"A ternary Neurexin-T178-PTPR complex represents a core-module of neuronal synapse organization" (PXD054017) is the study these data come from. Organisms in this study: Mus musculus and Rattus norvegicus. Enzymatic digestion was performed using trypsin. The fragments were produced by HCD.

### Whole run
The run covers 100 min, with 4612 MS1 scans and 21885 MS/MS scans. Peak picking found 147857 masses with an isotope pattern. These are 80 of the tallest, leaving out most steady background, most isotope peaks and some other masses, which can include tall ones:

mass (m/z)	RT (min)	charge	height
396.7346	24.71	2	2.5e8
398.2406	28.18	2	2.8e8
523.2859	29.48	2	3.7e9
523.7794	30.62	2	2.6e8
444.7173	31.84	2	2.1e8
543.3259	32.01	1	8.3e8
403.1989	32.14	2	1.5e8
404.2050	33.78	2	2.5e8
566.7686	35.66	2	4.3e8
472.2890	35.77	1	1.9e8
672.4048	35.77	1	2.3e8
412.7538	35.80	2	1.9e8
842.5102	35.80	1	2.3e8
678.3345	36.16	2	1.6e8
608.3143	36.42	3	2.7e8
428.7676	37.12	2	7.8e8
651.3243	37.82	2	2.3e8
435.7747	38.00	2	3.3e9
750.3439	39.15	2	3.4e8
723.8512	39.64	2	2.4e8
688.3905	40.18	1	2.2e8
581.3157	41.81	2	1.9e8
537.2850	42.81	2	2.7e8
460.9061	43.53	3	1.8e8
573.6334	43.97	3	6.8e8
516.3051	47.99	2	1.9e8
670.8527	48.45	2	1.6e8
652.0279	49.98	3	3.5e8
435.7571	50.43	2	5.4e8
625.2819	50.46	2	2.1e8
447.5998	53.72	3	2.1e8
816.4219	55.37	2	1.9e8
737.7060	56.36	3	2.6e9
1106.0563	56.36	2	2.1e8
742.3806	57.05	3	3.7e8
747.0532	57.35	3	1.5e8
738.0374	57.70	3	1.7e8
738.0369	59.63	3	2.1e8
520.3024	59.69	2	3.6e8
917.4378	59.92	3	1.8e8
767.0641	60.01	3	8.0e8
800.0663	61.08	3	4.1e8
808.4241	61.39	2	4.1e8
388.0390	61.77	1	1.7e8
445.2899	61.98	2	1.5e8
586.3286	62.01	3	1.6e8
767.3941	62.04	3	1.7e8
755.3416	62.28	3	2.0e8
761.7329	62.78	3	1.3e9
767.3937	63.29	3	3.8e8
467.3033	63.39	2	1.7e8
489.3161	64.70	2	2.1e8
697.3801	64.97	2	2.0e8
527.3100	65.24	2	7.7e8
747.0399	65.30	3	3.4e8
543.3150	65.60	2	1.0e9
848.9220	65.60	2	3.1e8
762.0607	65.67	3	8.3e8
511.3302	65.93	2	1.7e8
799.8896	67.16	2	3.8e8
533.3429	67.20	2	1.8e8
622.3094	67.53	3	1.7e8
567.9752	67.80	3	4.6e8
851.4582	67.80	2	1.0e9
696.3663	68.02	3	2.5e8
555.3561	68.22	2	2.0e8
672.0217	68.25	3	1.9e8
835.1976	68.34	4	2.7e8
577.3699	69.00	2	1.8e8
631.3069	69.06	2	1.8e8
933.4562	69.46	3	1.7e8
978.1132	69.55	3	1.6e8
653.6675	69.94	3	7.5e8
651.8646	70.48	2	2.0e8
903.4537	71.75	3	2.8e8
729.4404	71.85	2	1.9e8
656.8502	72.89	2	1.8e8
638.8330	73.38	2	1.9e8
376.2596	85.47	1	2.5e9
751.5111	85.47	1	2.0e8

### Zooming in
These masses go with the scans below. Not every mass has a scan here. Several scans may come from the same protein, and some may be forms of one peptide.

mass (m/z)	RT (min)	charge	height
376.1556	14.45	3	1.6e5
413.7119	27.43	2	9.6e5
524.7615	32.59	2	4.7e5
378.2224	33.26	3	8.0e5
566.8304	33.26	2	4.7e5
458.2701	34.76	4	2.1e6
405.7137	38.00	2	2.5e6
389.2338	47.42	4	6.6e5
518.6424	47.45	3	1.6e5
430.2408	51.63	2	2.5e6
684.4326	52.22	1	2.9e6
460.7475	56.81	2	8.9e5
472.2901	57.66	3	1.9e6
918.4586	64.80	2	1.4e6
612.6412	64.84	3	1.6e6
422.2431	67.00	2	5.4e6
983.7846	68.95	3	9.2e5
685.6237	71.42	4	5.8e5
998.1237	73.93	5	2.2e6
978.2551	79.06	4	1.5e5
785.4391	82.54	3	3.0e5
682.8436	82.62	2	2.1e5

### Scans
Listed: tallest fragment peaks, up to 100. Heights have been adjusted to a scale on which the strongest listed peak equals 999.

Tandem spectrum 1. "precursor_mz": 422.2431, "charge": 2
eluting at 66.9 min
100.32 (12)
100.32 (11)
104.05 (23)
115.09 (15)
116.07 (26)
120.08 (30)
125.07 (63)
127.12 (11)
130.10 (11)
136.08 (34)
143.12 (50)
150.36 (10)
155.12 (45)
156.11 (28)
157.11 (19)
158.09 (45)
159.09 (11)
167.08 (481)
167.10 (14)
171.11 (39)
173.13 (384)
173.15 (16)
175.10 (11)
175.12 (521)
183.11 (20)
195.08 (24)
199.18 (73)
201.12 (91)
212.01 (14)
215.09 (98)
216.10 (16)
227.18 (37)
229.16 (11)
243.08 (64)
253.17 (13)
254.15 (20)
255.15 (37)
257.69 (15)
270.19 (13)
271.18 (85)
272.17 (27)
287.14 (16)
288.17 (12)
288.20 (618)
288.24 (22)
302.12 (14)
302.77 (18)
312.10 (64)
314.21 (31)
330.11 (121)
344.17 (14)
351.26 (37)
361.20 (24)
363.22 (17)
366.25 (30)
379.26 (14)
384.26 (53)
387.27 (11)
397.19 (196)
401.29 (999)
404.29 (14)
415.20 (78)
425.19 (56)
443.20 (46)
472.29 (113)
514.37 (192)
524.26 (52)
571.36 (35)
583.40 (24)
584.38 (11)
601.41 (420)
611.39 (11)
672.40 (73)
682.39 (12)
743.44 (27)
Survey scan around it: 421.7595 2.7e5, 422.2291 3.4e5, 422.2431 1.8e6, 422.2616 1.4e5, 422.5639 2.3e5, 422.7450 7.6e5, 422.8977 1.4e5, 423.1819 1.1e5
Explained peaks: 104.05 = imm M; 157.11 = y1-H2O; 158.09 = y1-NH3; 173.13 = internal SL-CO; 175.12 = y1; 183.11 = internal SL-H2O; 199.18 = internal LL-CO; 201.12 = internal SL; 215.09 = a2; 227.18 = internal LL; 243.08 = b2; 257.69 = y4++; 270.19 = y2-H2O; 271.18 = y2-NH3; 288.20 = y2; 302.12 = a3; 312.10 = b3-H2O; 314.21 = internal SLL; 330.11 = b3; 384.26 = y3-NH3; 401.29 = y3; 415.20 = a4; 425.19 = b4-H2O; 443.20 = b4; 514.37 = y4; 583.40 = y5-H2O; 584.38 = y5-NH3; 601.41 = y5
Leading candidate: Q(-17.03)MSLLLR (moderate, 75%)
Protein: ATP synthase F(1) complex subunit alpha, mitochondrial (Atp5f1a, P15999, Rattus norvegicus), if the peptide is right

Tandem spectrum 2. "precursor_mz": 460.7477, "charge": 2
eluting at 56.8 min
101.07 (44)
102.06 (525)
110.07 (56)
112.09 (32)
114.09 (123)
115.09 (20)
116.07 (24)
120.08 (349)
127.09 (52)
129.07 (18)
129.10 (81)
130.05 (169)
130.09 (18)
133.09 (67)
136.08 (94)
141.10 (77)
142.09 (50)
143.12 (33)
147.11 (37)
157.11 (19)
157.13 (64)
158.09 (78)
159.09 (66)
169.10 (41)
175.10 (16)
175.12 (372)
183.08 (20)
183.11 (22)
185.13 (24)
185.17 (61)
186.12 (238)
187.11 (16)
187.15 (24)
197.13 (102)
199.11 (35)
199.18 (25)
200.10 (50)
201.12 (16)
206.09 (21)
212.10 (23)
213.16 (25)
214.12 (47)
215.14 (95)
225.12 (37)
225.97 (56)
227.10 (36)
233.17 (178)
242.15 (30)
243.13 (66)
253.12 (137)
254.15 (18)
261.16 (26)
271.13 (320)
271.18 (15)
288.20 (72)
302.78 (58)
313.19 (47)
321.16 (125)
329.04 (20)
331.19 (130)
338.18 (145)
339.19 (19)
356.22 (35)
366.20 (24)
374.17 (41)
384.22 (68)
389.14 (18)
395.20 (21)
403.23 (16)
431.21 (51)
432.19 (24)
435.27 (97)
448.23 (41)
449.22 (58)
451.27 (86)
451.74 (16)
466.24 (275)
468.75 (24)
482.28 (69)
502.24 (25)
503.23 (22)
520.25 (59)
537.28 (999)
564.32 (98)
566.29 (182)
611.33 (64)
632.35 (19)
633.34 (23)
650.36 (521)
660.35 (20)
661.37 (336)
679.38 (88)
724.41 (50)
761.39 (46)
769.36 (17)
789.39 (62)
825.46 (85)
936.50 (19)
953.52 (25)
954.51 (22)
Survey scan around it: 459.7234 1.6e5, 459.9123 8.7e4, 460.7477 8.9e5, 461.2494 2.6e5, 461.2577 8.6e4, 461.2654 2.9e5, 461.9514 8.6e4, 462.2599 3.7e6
Explained peaks: 101.07 = imm Q; 102.06 = imm E; 112.09 = imm R-NH3; 114.09 = a1; 136.08 = imm Y; 142.09 = b1; 157.11 = y1-H2O; 157.13 = internal LA-CO; 158.09 = y1-NH3; 175.12 = y1; 185.13 = internal LA; 200.10 = internal AQ; 243.13 = a2; 253.12 = b2-H2O; 271.13 = b2; 313.19 = internal LAQ; 321.16 = y2-NH3; 338.18 = y2; 356.22 = a3; 366.20 = b3-H2O; 384.22 = b3; 448.23 = y3-H2O; 449.22 = y3-NH3; 451.74 = p-H2O++; 466.24 = y3; 520.25 = y4-NH3; 537.28 = y4; 633.34 = y5-NH3; 650.36 = y5; 761.39 = y6-H2O
Leading candidate: (+27.99)-LELAQYR (high, 85%)
Protein: ATP synthase F(1) complex subunit alpha, mitochondrial (Atp5f1a, P15999, Rattus norvegicus)

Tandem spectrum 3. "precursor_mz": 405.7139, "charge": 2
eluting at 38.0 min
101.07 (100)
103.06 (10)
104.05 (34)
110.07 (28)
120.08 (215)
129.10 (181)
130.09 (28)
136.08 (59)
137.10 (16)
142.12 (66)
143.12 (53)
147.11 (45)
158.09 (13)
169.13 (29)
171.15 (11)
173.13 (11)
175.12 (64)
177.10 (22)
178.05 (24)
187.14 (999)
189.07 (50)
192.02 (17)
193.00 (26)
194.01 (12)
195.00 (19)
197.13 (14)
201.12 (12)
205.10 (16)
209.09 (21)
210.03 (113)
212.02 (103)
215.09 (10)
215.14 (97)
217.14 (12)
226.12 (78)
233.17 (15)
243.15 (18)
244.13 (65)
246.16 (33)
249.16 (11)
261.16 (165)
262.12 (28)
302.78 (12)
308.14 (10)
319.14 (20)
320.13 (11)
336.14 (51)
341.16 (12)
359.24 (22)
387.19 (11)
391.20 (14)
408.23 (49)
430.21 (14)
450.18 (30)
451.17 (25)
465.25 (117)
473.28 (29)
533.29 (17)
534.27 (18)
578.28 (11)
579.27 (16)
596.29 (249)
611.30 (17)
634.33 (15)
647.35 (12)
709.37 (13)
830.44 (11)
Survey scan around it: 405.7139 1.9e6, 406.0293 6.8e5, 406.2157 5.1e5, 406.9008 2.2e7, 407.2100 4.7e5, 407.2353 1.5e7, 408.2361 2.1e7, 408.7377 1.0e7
Explained peaks: 104.05 = imm M; 120.08 = imm F; 129.10 = y1-H2O; 130.09 = y1-NH3; 147.11 = y1; 177.10 = internal GF-CO; 187.14 = a2; 189.07 = internal MG; 197.13 = b2-H2O; 205.10 = internal GF; 215.14 = b2; 243.15 = y2-H2O; 244.13 = y2-NH3; 261.16 = y2; 262.12 = internal FN; 319.14 = internal GFN; 336.14 = internal MGF; 391.20 = y3-NH3; 408.23 = y3; 450.18 = internal MGFN; 465.25 = y4; 579.27 = y5-NH3; 596.29 = y5; 709.37 = y6
Leading candidate: TIMGFNK (very high, 99%)
Protein: Very-long-chain 3-oxoacyl-CoA reductase (Hsd17b12, Q6P7R8, Rattus norvegicus)

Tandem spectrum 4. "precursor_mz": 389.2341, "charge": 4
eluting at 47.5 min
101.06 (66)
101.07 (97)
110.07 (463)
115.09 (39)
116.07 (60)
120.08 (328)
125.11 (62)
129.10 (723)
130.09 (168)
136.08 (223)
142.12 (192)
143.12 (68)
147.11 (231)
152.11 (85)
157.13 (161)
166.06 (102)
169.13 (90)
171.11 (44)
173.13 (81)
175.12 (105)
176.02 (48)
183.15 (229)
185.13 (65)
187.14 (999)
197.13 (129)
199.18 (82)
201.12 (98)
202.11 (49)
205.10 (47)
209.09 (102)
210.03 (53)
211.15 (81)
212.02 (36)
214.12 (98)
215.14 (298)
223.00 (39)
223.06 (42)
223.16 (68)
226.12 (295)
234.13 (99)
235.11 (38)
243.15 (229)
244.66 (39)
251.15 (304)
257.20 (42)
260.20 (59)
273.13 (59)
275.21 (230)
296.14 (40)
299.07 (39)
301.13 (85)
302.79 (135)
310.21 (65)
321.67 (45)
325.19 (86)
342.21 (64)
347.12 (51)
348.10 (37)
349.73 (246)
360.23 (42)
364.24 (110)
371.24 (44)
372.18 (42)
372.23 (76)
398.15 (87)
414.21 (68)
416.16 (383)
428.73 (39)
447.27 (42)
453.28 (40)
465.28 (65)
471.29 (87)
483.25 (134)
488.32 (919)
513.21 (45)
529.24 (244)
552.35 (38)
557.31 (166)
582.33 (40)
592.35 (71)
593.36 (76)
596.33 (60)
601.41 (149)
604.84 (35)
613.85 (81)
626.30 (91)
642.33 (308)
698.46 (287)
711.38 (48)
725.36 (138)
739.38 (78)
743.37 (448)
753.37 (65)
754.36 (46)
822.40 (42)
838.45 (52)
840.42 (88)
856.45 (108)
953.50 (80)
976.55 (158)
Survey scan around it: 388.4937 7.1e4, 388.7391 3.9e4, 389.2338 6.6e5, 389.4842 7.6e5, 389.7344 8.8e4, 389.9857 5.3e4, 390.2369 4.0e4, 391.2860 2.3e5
Explained peaks: 110.07 = imm H; 129.10 = y1-H2O; 130.09 = y1-NH3; 136.08 = imm Y; 147.11 = y1; 187.14 = a2; 197.13 = b2-H2O; 215.14 = b2; 244.66 = y4++; 257.20 = y2-H2O; 275.21 = y2; 310.21 = b3-H2O; 342.21 = internal VNK; 349.73 = y6++; 364.24 = internal LLH; 372.23 = y3-NH3; 414.21 = internal LHY; 416.16 = internal HYD; 428.73 = b7++; 465.28 = internal TLLH; 471.29 = y4-NH3; 488.32 = y4; 513.21 = internal HYDP; 529.24 = internal LHYD; 552.35 = internal PIVNK; 557.31 = y9++; 601.41 = y5; 604.84 = y10-H2O++; 613.85 = y10++; 698.46 = y6; 838.45 = b7-H2O; 856.45 = b7; 953.50 = b8; 976.55 = y8
Leading candidate: LTLLHYDPIVNKK (very high, 99%)
Protein: Large ribosomal subunit protein bL33m (Mrpl33, A6HA41, Rattus norvegicus)

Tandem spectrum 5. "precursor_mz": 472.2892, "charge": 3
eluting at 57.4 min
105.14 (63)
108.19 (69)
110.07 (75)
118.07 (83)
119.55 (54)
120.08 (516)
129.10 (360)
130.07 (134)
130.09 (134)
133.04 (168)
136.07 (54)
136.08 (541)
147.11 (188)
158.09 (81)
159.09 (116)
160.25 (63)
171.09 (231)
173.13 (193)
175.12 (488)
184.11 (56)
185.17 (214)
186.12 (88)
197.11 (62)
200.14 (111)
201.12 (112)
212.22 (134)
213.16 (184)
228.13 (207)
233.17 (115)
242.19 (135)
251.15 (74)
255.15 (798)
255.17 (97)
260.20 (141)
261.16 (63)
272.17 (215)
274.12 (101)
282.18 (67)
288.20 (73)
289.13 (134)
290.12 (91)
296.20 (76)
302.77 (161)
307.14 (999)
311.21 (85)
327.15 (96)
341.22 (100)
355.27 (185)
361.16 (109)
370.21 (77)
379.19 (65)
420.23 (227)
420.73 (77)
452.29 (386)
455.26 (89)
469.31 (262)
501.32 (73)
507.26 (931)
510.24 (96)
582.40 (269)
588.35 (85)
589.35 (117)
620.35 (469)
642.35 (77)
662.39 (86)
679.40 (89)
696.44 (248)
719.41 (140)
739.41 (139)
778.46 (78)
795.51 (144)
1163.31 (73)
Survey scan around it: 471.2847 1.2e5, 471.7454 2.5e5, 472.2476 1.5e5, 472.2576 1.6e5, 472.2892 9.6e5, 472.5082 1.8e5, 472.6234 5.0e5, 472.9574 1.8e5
Explained peaks: 129.10 = y1-H2O; 130.09 = y1-NH3; 133.04 = imm C(cam); 147.11 = y1; 242.19 = b2; 289.13 = y2-H2O; 290.12 = y2-NH3; 307.14 = y2; 341.22 = internal LIN; 355.27 = b3; 361.16 = internal SIC(+57.02); 420.23 = y3; 452.29 = b4-NH3; 455.26 = internal ININ; 469.31 = b4; 507.26 = y4; 582.40 = b5; 620.35 = y5; 696.44 = b6; 719.41 = y6; 795.51 = b7
Leading candidate: KLININVLSIC(+57.02)K (very high, 99%)
Protein: Very-long-chain 3-oxoacyl-CoA reductase (Hsd17b12, Q6P7R8, Rattus norvegicus)

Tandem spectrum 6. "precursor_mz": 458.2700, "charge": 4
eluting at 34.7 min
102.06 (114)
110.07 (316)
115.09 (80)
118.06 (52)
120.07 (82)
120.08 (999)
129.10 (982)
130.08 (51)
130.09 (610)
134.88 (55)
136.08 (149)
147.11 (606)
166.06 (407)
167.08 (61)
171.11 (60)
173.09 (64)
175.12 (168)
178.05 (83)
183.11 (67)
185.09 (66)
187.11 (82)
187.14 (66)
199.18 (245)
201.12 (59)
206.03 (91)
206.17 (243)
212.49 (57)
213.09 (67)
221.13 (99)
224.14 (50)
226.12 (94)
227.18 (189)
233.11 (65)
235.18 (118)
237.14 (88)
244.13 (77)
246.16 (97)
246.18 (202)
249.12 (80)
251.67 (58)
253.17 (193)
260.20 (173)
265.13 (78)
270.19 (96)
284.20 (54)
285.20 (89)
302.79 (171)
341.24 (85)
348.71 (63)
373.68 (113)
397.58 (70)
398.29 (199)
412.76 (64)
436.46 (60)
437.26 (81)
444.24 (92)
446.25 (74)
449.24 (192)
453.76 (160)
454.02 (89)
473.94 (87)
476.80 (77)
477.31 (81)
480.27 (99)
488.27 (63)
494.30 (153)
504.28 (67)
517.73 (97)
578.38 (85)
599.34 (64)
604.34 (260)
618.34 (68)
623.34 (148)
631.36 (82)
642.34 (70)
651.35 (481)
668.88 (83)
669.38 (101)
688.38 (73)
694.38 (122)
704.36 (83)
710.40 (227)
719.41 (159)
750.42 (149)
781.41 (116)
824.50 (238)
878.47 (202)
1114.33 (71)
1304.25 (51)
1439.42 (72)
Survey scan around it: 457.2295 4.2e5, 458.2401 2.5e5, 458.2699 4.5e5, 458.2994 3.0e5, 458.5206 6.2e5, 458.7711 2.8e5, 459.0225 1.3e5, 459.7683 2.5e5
Explained peaks: 102.06 = imm E; 120.08 = imm F; 129.10 = y1-H2O; 130.09 = y1-NH3; 147.11 = y1; 246.18 = y2; 253.17 = b2-NH3; 270.19 = b2; 398.29 = b3; 412.76 = b7++; 446.25 = b12+++; 453.76 = p-H2O++++; 454.02 = p-NH3++++; 476.80 = b8++; 477.31 = b8++ isotope; 494.30 = y4; 578.38 = b5-H2O; 623.34 = y5; 668.88 = b12++; 669.38 = b12++ isotope; 694.38 = y6; 710.40 = b13-H2O++; 719.41 = b13++; 781.41 = y7; 824.50 = b7; 878.47 = y8
Leading candidate: IRKPTLDKPSAETFVK (very high, 99%)
Protein: Very-long-chain 3-oxoacyl-CoA reductase (Hsd17b12, Q6P7R8, Rattus norvegicus)

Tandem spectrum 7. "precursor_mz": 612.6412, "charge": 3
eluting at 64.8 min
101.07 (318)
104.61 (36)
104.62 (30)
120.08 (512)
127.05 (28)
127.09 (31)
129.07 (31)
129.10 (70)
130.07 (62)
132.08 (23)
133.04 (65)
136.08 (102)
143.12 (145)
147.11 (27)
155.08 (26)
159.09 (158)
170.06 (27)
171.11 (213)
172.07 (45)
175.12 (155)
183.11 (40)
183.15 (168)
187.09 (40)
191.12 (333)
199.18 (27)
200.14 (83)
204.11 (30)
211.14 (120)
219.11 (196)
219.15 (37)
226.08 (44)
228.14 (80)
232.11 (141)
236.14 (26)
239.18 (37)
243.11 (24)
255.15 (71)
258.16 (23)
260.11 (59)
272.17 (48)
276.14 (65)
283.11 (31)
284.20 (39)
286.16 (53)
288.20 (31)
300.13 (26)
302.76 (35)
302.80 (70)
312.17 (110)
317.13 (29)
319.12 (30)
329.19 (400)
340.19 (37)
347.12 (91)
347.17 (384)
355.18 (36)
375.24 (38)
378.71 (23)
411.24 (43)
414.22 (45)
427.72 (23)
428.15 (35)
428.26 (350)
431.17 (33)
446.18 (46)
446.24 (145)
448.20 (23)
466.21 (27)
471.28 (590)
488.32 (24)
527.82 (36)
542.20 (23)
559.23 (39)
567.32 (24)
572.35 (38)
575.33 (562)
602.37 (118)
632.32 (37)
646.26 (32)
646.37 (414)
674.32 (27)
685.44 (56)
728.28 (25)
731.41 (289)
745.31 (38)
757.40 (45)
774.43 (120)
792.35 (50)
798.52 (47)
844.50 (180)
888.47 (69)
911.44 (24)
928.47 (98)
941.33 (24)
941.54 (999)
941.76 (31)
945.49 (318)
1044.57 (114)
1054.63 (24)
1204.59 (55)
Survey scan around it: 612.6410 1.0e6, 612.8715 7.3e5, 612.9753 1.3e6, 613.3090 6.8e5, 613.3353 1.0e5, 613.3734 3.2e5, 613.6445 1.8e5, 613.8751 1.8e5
Explained peaks: 101.07 = imm Q; 120.08 = imm F; 127.09 = internal GP-CO; 133.04 = imm C(cam); 155.08 = internal GP; 159.09 = imm W; 172.07 = internal GN; 175.12 = y1; 191.12 = a2; 200.14 = internal QV-CO; 219.11 = b2; 228.14 = internal QV; 232.11 = internal C(+57.02)V-CO; 243.11 = internal NQ; 255.15 = y2-NH3; 258.16 = internal VW-CO; 260.11 = internal C(+57.02)V; 272.17 = y2; 276.14 = internal FQ; 286.16 = internal VW; 300.13 = internal GNQ; 312.17 = y3-NH3; 317.13 = internal C(+57.02)VG; 319.12 = internal WC(+57.02)-CO; 329.19 = y3; 347.12 = internal WC(+57.02); 347.17 = b3; 411.24 = y4-NH3; 414.22 = internal QVW; 428.26 = y4; 431.17 = internal C(+57.02)VGN; 446.24 = b4; 575.33 = y5; 632.32 = b5; 646.37 = y6; 757.40 = y7-NH3; 774.43 = y7; 792.35 = b6; 888.47 = y8; 928.47 = y9-NH3; 945.49 = y9; 1044.57 = y10; 1204.59 = y11
Leading candidate: AFQVWC(+57.02)VGNQAFVGPR (very high, 99%)
Protein: Very-long-chain 3-oxoacyl-CoA reductase (Hsd17b12, Q6P7R8, Rattus norvegicus)
Probably co-isolated: GIIPLENLSIR (2+, m/z 612.87): 171.11 = b2; 284.20 = b3; 288.20 = y2; 488.32 = y4; 602.37 = y5; 731.41 = y6; 844.50 = y7; 941.54 = y8; 1054.63 = y9

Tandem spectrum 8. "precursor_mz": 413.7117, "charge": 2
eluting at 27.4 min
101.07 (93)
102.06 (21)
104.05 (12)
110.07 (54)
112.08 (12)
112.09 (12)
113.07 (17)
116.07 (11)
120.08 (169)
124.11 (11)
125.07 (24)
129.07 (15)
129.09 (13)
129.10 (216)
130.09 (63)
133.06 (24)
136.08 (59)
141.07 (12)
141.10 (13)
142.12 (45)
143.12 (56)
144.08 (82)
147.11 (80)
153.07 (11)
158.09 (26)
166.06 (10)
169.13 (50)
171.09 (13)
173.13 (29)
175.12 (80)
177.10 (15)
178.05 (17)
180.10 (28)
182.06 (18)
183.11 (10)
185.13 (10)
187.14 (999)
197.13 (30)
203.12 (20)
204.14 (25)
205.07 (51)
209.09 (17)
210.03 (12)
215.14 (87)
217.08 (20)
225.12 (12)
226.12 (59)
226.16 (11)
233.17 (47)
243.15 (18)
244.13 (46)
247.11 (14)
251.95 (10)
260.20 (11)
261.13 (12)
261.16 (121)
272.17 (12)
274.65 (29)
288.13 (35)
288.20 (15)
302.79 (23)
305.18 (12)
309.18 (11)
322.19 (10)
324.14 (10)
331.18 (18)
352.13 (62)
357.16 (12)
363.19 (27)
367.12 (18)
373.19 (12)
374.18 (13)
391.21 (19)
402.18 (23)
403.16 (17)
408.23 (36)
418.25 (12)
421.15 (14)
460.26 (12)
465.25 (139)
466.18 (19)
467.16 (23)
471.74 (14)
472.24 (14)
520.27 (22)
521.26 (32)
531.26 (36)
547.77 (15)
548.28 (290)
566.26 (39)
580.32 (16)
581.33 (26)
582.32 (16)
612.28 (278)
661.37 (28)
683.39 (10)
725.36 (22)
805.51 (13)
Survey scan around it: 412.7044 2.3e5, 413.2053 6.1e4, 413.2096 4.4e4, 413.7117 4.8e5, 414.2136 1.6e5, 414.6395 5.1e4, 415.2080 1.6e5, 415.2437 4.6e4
Against scan 3, the neutral mass is about 16.00 Da heavier. Recurring here: that scan's b2, y1, y2, y3 and y4. Shifted by that mass: that scan's y5 to 612.28, y6 to 725.36.
Explained peaks: 104.05 = imm M; 120.08 = imm F; 129.10 = y1-H2O; 130.09 = y1-NH3; 147.11 = y1; 187.14 = a2; 197.13 = b2-H2O; 205.07 = internal M(+15.99)G; 215.14 = b2; 243.15 = y2-H2O; 244.13 = y2-NH3; 261.13 = internal IM(+15.99); 261.16 = y2; 352.13 = internal M(+15.99)GF; 363.19 = y6++; 408.23 = y3; 465.25 = y4; 466.18 = internal M(+15.99)GFN; 548.28 = y5-CH4SO; 566.26 = b5; 612.28 = y5; 661.37 = y6-CH4SO; 725.36 = y6
Leading candidate: TIM(+15.99)GFNK (very high, 99%)
Protein: Very-long-chain 3-oxoacyl-CoA reductase (Hsd17b12, Q6P7R8, Rattus norvegicus)

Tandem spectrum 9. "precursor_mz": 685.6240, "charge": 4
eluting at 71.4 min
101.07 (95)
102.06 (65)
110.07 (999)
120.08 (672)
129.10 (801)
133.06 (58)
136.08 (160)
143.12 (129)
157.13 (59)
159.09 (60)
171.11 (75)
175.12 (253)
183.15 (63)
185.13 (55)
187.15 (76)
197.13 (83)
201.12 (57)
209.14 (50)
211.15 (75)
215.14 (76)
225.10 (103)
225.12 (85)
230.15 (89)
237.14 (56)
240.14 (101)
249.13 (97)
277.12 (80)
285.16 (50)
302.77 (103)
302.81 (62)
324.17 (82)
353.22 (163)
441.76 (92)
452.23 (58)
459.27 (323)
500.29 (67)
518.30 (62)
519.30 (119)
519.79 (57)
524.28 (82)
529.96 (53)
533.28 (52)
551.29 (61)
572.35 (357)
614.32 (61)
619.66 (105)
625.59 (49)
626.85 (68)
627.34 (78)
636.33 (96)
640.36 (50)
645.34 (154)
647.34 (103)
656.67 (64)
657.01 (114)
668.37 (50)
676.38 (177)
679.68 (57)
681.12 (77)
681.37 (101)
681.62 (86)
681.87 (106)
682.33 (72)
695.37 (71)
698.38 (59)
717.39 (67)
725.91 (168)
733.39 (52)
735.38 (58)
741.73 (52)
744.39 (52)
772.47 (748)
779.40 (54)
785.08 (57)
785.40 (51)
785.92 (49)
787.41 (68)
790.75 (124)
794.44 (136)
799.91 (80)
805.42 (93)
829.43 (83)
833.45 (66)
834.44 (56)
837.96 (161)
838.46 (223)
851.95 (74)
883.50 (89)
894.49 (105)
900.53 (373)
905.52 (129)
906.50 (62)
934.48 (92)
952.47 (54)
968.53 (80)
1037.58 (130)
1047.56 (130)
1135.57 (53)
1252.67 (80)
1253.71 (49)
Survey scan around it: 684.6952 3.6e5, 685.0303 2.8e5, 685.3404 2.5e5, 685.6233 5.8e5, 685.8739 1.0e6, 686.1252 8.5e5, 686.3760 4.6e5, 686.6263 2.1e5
Explained peaks: 101.07 = imm Q; 102.06 = imm E; 110.07 = imm H; 120.08 = imm F; 143.12 = internal LG-CO; 171.11 = internal LG; 175.12 = y1; 201.12 = internal LS; 209.14 = internal HV-CO; 215.14 = a2; 225.10 = internal SH; 225.12 = b2-H2O; 230.15 = internal TK; 237.14 = internal HV; 249.13 = internal FE-CO; 277.12 = internal FE; 285.16 = internal LGN; 324.17 = b5++; 353.22 = b3-H2O; 441.76 = y8-H2O++; 459.27 = y4; 500.29 = b4-H2O; 518.30 = b4; 519.30 = y9++; 524.28 = b9-H2O++; 529.96 = y14+++; 533.28 = b9++; 572.35 = y5; 626.85 = y11++; 627.34 = y11++ isotope; 636.33 = b11-H2O++; 645.34 = b11++; 647.34 = b5; 656.67 = b17+++; 657.01 = b17+++ isotope; 676.38 = y12++; 681.12 = p-H2O++++; 681.37 = p-NH3++++; 681.62 = p-NH3++++ isotope; 681.87 = p-NH3++++ 2nd isotope; 698.38 = y19+++; 717.39 = y13-NH3++; 725.91 = y13++; 744.39 = b13++; 772.47 = y7; 779.40 = b14-NH3++; 785.92 = y14-NH3++; 787.41 = b7-H2O; 794.44 = y14++; 805.42 = b7; 829.43 = y15-NH3++; 837.96 = y15++; 838.46 = y15++ isotope; 851.95 = b15++; 883.50 = y8-NH3; 894.49 = y16++; 900.53 = y8; 934.48 = b8-H2O; 952.47 = b8; 1037.58 = y9; 1047.56 = b9-H2O; 1135.57 = b10-NH3; 1252.67 = y11
Leading candidate: (+27.99)-ITKFESAFLSHVVSQHQSLLGNIR (low, 55%); alternatively ITK(+27.99)FESAFLSHVVSQHQSLLGNIR (very low, 15%); alternatively IT(+27.99)KFESAFLSHVVSQHQSLLGNIR (very low, 10%)
Protein: ATP synthase F(1) complex subunit alpha, mitochondrial (Atp5f1a, P15999, Rattus norvegicus), if the peptide is right

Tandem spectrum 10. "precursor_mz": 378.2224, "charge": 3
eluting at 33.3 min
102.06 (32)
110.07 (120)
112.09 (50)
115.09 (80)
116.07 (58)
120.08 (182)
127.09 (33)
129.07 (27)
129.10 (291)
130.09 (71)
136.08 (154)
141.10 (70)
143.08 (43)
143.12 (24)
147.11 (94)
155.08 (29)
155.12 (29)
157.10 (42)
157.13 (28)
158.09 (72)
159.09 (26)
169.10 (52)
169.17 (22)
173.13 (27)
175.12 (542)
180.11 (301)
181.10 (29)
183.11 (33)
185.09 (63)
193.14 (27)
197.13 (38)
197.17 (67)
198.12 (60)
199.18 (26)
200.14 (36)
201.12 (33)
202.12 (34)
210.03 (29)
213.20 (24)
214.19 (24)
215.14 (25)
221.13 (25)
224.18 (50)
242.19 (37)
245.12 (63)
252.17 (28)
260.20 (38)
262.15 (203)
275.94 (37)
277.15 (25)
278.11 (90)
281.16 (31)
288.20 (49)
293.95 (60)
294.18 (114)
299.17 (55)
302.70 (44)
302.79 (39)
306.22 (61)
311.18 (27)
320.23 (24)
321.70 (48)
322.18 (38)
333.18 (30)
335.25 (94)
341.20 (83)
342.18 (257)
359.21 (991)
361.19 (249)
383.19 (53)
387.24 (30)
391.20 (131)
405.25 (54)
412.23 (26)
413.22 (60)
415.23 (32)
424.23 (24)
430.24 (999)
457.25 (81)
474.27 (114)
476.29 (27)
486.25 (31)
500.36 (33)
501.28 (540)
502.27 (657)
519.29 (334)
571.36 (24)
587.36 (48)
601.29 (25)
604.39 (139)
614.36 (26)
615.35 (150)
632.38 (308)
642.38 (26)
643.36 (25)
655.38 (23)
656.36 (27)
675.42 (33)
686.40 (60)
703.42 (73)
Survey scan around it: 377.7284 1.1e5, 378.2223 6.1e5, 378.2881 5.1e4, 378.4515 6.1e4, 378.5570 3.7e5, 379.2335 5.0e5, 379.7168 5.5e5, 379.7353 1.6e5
Explained peaks: 112.09 = imm R-NH3; 115.09 = internal AA-CO; 136.08 = imm Y; 141.10 = internal AP-CO; 143.08 = internal AA; 157.10 = internal PS-CO; 158.09 = y1-NH3; 169.10 = internal AP; 175.12 = y1; 180.11 = y3++; 185.09 = internal PS; 214.19 = a2; 224.18 = b2-H2O; 242.19 = b2; 245.12 = y2-NH3; 262.15 = y2; 277.15 = internal LY; 278.11 = internal YN; 299.17 = y6-NH3++; 341.20 = y3-H2O; 342.18 = y3-NH3; 359.21 = y3; 387.24 = b3-H2O; 391.20 = internal LYN; 405.25 = b3; 412.23 = y4-H2O; 413.22 = y4-NH3; 430.24 = y4; 501.28 = y5; 502.27 = b4-NH3; 519.29 = b4; 604.39 = a5; 614.36 = y6; 615.35 = b5-NH3; 632.38 = b5; 675.42 = a6; 703.42 = b6
Leading candidate: KLYNIAAPSR (very high, 99%)
Protein: Lysophosphatidylserine lipase ABHD12 (Abhd12, Q99LR1, Mus musculus)

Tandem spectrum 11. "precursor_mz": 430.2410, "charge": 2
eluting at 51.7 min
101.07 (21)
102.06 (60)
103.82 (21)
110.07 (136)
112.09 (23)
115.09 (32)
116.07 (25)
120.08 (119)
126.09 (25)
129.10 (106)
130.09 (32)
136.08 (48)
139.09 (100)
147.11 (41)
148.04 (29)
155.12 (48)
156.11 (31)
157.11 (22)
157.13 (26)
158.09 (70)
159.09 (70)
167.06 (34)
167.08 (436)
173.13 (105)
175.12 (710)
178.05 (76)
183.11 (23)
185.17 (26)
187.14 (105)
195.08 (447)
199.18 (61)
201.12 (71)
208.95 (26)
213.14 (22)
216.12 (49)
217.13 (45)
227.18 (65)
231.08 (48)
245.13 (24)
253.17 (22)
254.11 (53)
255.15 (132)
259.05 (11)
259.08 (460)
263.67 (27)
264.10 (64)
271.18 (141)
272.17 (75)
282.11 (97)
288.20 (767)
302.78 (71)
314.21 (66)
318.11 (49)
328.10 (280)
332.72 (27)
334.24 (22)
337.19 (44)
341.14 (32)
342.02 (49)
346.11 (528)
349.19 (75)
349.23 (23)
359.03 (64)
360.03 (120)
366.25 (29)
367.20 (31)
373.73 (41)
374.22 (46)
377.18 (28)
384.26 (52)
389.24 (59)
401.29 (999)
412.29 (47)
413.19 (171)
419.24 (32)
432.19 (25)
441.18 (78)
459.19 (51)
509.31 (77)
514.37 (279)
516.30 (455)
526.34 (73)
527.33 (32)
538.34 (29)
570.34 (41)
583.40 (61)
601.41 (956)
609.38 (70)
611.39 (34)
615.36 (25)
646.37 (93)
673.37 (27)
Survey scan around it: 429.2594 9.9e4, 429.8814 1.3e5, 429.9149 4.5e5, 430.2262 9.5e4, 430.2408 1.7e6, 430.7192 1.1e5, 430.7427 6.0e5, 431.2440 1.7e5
Explained peaks: 112.09 = imm R-NH3; 157.11 = y1-H2O; 158.09 = y1-NH3; 173.13 = internal SL-CO; 175.12 = y1; 183.11 = internal SL-H2O; 195.08 = b2-CH4SO; 199.18 = internal LL-CO; 201.12 = internal SL; 227.18 = internal LL; 231.08 = a2; 259.08 = b2; 271.18 = y2-NH3; 282.11 = b3-CH4SO; 288.20 = y2; 314.21 = internal SLL; 318.11 = a3; 328.10 = b3-H2O; 346.11 = b3; 384.26 = y3-NH3; 401.29 = y3; 441.18 = b4-H2O; 459.19 = b4; 514.37 = y4; 583.40 = y5-H2O; 601.41 = y5
Leading candidate: Q(-17.03)M(+15.99)SLLLR (high, 90%)
Protein: ATP synthase F(1) complex subunit alpha, mitochondrial (Atp5f1a, P15999, Rattus norvegicus)

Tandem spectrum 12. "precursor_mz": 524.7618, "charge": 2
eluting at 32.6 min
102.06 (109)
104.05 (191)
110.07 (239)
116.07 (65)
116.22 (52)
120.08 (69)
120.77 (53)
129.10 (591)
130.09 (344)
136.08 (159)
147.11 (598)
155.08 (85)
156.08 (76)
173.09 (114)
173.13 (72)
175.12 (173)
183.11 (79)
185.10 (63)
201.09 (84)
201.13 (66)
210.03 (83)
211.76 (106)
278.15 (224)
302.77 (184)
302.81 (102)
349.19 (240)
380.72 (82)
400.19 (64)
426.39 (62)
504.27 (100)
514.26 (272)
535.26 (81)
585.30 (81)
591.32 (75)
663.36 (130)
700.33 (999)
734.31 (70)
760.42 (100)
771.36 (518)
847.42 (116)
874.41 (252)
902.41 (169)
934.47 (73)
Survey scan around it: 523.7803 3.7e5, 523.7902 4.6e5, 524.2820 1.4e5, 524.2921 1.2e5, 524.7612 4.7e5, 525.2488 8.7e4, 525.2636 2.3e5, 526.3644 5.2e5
Explained peaks: 104.05 = imm M; 129.10 = y1-H2O; 130.09 = y1-NH3; 147.11 = y1; 185.10 = b1; 278.15 = y2; 349.19 = y3; 514.26 = b4; 535.26 = y5; 585.30 = b5; 700.33 = b6; 734.31 = y7-NH3; 771.36 = b7; 874.41 = a8; 902.41 = b8
Leading candidate: (+27.99)-RLTDADAMK (moderate, 80%)
Protein: ATP synthase F(1) complex subunit alpha, mitochondrial (Atp5f1a, P15999, Rattus norvegicus), if the peptide is right

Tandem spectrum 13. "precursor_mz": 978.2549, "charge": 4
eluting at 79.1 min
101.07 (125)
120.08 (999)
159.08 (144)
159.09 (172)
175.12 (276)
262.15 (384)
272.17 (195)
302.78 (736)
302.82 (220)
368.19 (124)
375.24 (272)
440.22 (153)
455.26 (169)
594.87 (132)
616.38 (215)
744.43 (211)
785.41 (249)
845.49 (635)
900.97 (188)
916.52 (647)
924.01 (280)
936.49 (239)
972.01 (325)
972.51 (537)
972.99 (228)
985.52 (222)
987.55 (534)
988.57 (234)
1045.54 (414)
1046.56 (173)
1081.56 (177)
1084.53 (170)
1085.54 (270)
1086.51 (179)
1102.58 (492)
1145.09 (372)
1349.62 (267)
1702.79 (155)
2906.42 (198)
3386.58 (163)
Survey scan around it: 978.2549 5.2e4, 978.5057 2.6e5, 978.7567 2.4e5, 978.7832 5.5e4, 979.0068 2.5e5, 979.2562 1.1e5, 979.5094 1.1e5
Explained peaks: 101.07 = imm Q; 120.08 = imm F; 159.08 = internal GT; 175.12 = y1; 262.15 = y2; 375.24 = y3; 440.22 = b5; 616.38 = y5; 744.43 = y6; 845.49 = y7; 900.97 = b16++; 916.52 = y8; 936.49 = b17++; 972.01 = b18++; 972.51 = b18++ isotope; 987.55 = y9; 1045.54 = b19++; 1102.58 = y10; 1145.09 = b21++; 2906.42 = b27-NH3
Leading candidate: (-17.03)-QVAGTMKLELAQYREVAAFAQFGSDLDAATQQLLSR (high, 90%)
Protein: ATP synthase F(1) complex subunit alpha, mitochondrial (Atp5f1a, P15999, Rattus norvegicus)

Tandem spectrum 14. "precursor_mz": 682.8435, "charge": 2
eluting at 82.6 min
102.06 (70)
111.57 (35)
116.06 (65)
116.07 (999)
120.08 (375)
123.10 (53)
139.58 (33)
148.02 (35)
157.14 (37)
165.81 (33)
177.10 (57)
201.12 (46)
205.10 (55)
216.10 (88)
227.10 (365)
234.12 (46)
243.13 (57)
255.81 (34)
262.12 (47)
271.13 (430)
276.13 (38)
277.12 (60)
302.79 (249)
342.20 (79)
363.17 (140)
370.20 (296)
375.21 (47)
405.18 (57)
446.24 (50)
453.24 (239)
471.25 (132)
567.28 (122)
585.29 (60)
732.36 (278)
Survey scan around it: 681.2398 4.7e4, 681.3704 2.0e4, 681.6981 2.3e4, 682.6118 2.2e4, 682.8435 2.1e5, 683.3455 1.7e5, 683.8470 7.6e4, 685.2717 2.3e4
Explained peaks: 102.06 = imm E; 116.07 = y1; 120.08 = imm F; 177.10 = internal GF-CO; 201.12 = internal VT; 205.10 = internal GF; 216.10 = internal TN; 227.10 = y2-H2O; 234.12 = internal NF-CO; 243.13 = a2; 262.12 = internal NF; 271.13 = b2; 276.13 = internal AGF; 277.12 = internal FE; 342.20 = a3; 363.17 = internal TNF; 370.20 = b3; 375.21 = internal NFL; 405.18 = internal AGFE; 446.24 = internal NFLA; 453.24 = b4-H2O; 471.25 = b4; 567.28 = b5-H2O; 585.29 = b5; 732.36 = b6
Leading candidate: (+27.99)-EIVTNFLAGFEP (high, 90%)
Protein: ATP synthase F(1) complex subunit alpha, mitochondrial (Atp5f1a, P15999, Rattus norvegicus)

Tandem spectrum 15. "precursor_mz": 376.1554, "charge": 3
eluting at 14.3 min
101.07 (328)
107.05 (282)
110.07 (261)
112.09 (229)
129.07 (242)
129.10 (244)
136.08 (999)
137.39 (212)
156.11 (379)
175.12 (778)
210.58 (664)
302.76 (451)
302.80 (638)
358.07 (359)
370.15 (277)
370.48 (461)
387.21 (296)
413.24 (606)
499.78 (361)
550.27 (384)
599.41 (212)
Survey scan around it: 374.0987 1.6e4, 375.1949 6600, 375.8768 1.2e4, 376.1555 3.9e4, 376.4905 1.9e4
Explained peaks: none
Leading candidate: no confident match

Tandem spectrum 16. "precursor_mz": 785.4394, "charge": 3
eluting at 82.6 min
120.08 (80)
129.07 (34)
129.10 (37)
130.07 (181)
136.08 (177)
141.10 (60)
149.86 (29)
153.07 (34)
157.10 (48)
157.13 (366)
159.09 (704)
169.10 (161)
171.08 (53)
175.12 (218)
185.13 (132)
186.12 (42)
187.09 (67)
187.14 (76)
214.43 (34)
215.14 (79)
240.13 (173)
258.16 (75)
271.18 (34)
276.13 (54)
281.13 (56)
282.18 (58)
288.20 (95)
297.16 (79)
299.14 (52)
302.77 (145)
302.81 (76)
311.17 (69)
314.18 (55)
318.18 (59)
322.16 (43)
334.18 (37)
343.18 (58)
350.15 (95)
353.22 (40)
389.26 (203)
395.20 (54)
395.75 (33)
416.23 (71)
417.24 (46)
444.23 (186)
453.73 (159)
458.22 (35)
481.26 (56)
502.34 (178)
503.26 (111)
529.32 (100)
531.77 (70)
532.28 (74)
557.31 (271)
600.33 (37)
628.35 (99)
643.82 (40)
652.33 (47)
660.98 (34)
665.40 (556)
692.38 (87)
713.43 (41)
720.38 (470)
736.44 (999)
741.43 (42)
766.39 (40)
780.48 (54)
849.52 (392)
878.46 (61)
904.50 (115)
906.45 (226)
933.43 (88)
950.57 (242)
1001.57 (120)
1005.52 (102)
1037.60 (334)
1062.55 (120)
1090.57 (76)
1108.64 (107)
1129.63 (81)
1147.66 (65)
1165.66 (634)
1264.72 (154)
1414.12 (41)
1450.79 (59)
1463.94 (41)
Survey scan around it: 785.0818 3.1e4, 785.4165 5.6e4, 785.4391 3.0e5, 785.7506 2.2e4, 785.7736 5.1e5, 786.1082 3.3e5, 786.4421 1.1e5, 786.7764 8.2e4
Explained peaks: 120.08 = imm F; 129.07 = internal AG; 129.10 = internal VG-CO; 136.08 = imm Y; 141.10 = internal PA-CO; 157.10 = internal VG; 157.13 = a2; 159.09 = imm W; 169.10 = internal PA; 175.12 = y1; 185.13 = b2; 186.12 = y3-H2O++; 187.14 = internal TI-CO; 215.14 = internal TI; 240.13 = internal PAA; 271.18 = y2-NH3; 276.13 = internal AGF; 282.18 = b3; 288.20 = y2; 297.16 = internal PAAG; 318.18 = internal GFL; 322.16 = internal YW-CO; 343.18 = internal WVG; 350.15 = internal YW; 353.22 = b4; 389.26 = y3; 444.23 = internal PAAGF; 502.34 = y4; 557.31 = internal PAAGFL; 628.35 = b7; 665.40 = y5; 736.44 = y6; 741.43 = b8; 849.52 = y7; 904.50 = b9; 950.57 = y8; 1037.60 = y9; 1090.57 = b10; 1108.64 = y10; 1147.66 = y11-H2O; 1165.66 = y11; 1264.72 = y12
Leading candidate: ALPAAGFLYWVGASTIAYLTLR (very high, 99%)
Protein: Very-long-chain 3-oxoacyl-CoA reductase (Hsd17b12, Q6P7R8, Rattus norvegicus)

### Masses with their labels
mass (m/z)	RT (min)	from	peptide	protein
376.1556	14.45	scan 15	unknown	-
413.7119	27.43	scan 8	TIM(+15.99)GFNK	Hsd17b12
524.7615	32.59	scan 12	(+27.99)-RLTDADAMK (uncertain)	Atp5f1a, if the peptide is right
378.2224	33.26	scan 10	KLYNIAAPSR	Abhd12
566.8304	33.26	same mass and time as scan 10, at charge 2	KLYNIAAPSR	Abhd12
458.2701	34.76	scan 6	IRKPTLDKPSAETFVK	Hsd17b12
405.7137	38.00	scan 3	TIMGFNK	Hsd17b12
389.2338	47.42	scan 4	LTLLHYDPIVNKK	Mrpl33
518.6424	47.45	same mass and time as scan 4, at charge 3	LTLLHYDPIVNKK	Mrpl33
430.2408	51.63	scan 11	Q(-17.03)M(+15.99)SLLLR	Atp5f1a
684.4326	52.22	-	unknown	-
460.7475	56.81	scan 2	(+27.99)-LELAQYR	Atp5f1a
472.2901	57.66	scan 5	KLININVLSIC(+57.02)K	Hsd17b12
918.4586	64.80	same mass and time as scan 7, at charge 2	AFQVWC(+57.02)VGNQAFVGPR	Hsd17b12
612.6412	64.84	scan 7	AFQVWC(+57.02)VGNQAFVGPR	Hsd17b12
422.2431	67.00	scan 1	Q(-17.03)MSLLLR (uncertain)	Atp5f1a, if the peptide is right
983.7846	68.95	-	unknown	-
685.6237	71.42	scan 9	(+27.99)-ITKFESAFLSHVVSQHQSLLGNIR (uncertain)	Atp5f1a, if the peptide is right
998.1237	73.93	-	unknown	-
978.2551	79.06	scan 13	(-17.03)-QVAGTMKLELAQYREVAAFAQFGSDLDAATQQLLSR	Atp5f1a
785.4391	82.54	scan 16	ALPAAGFLYWVGASTIAYLTLR	Hsd17b12
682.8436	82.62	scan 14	(+27.99)-EIVTNFLAGFEP	Atp5f1a

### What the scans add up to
- Scans 2, 11, 13 and 14: 4 peptides of ATP synthase F(1) complex subunit alpha, mitochondrial (Atp5f1a, P15999, Rattus norvegicus). These scans cover residues 323-329, 428-463 and 542-553 of its 553 residues. Scans 1, 9 and 12 may belong here too.
- Scans 3, 5, 6, 7, 8 and 16: 5 peptides of Very-long-chain 3-oxoacyl-CoA reductase (Hsd17b12, Q6P7R8, Rattus norvegicus). These scans cover residues 4-25, 33-48, 156-167, 242-257 and 293-299 of its 312 residues.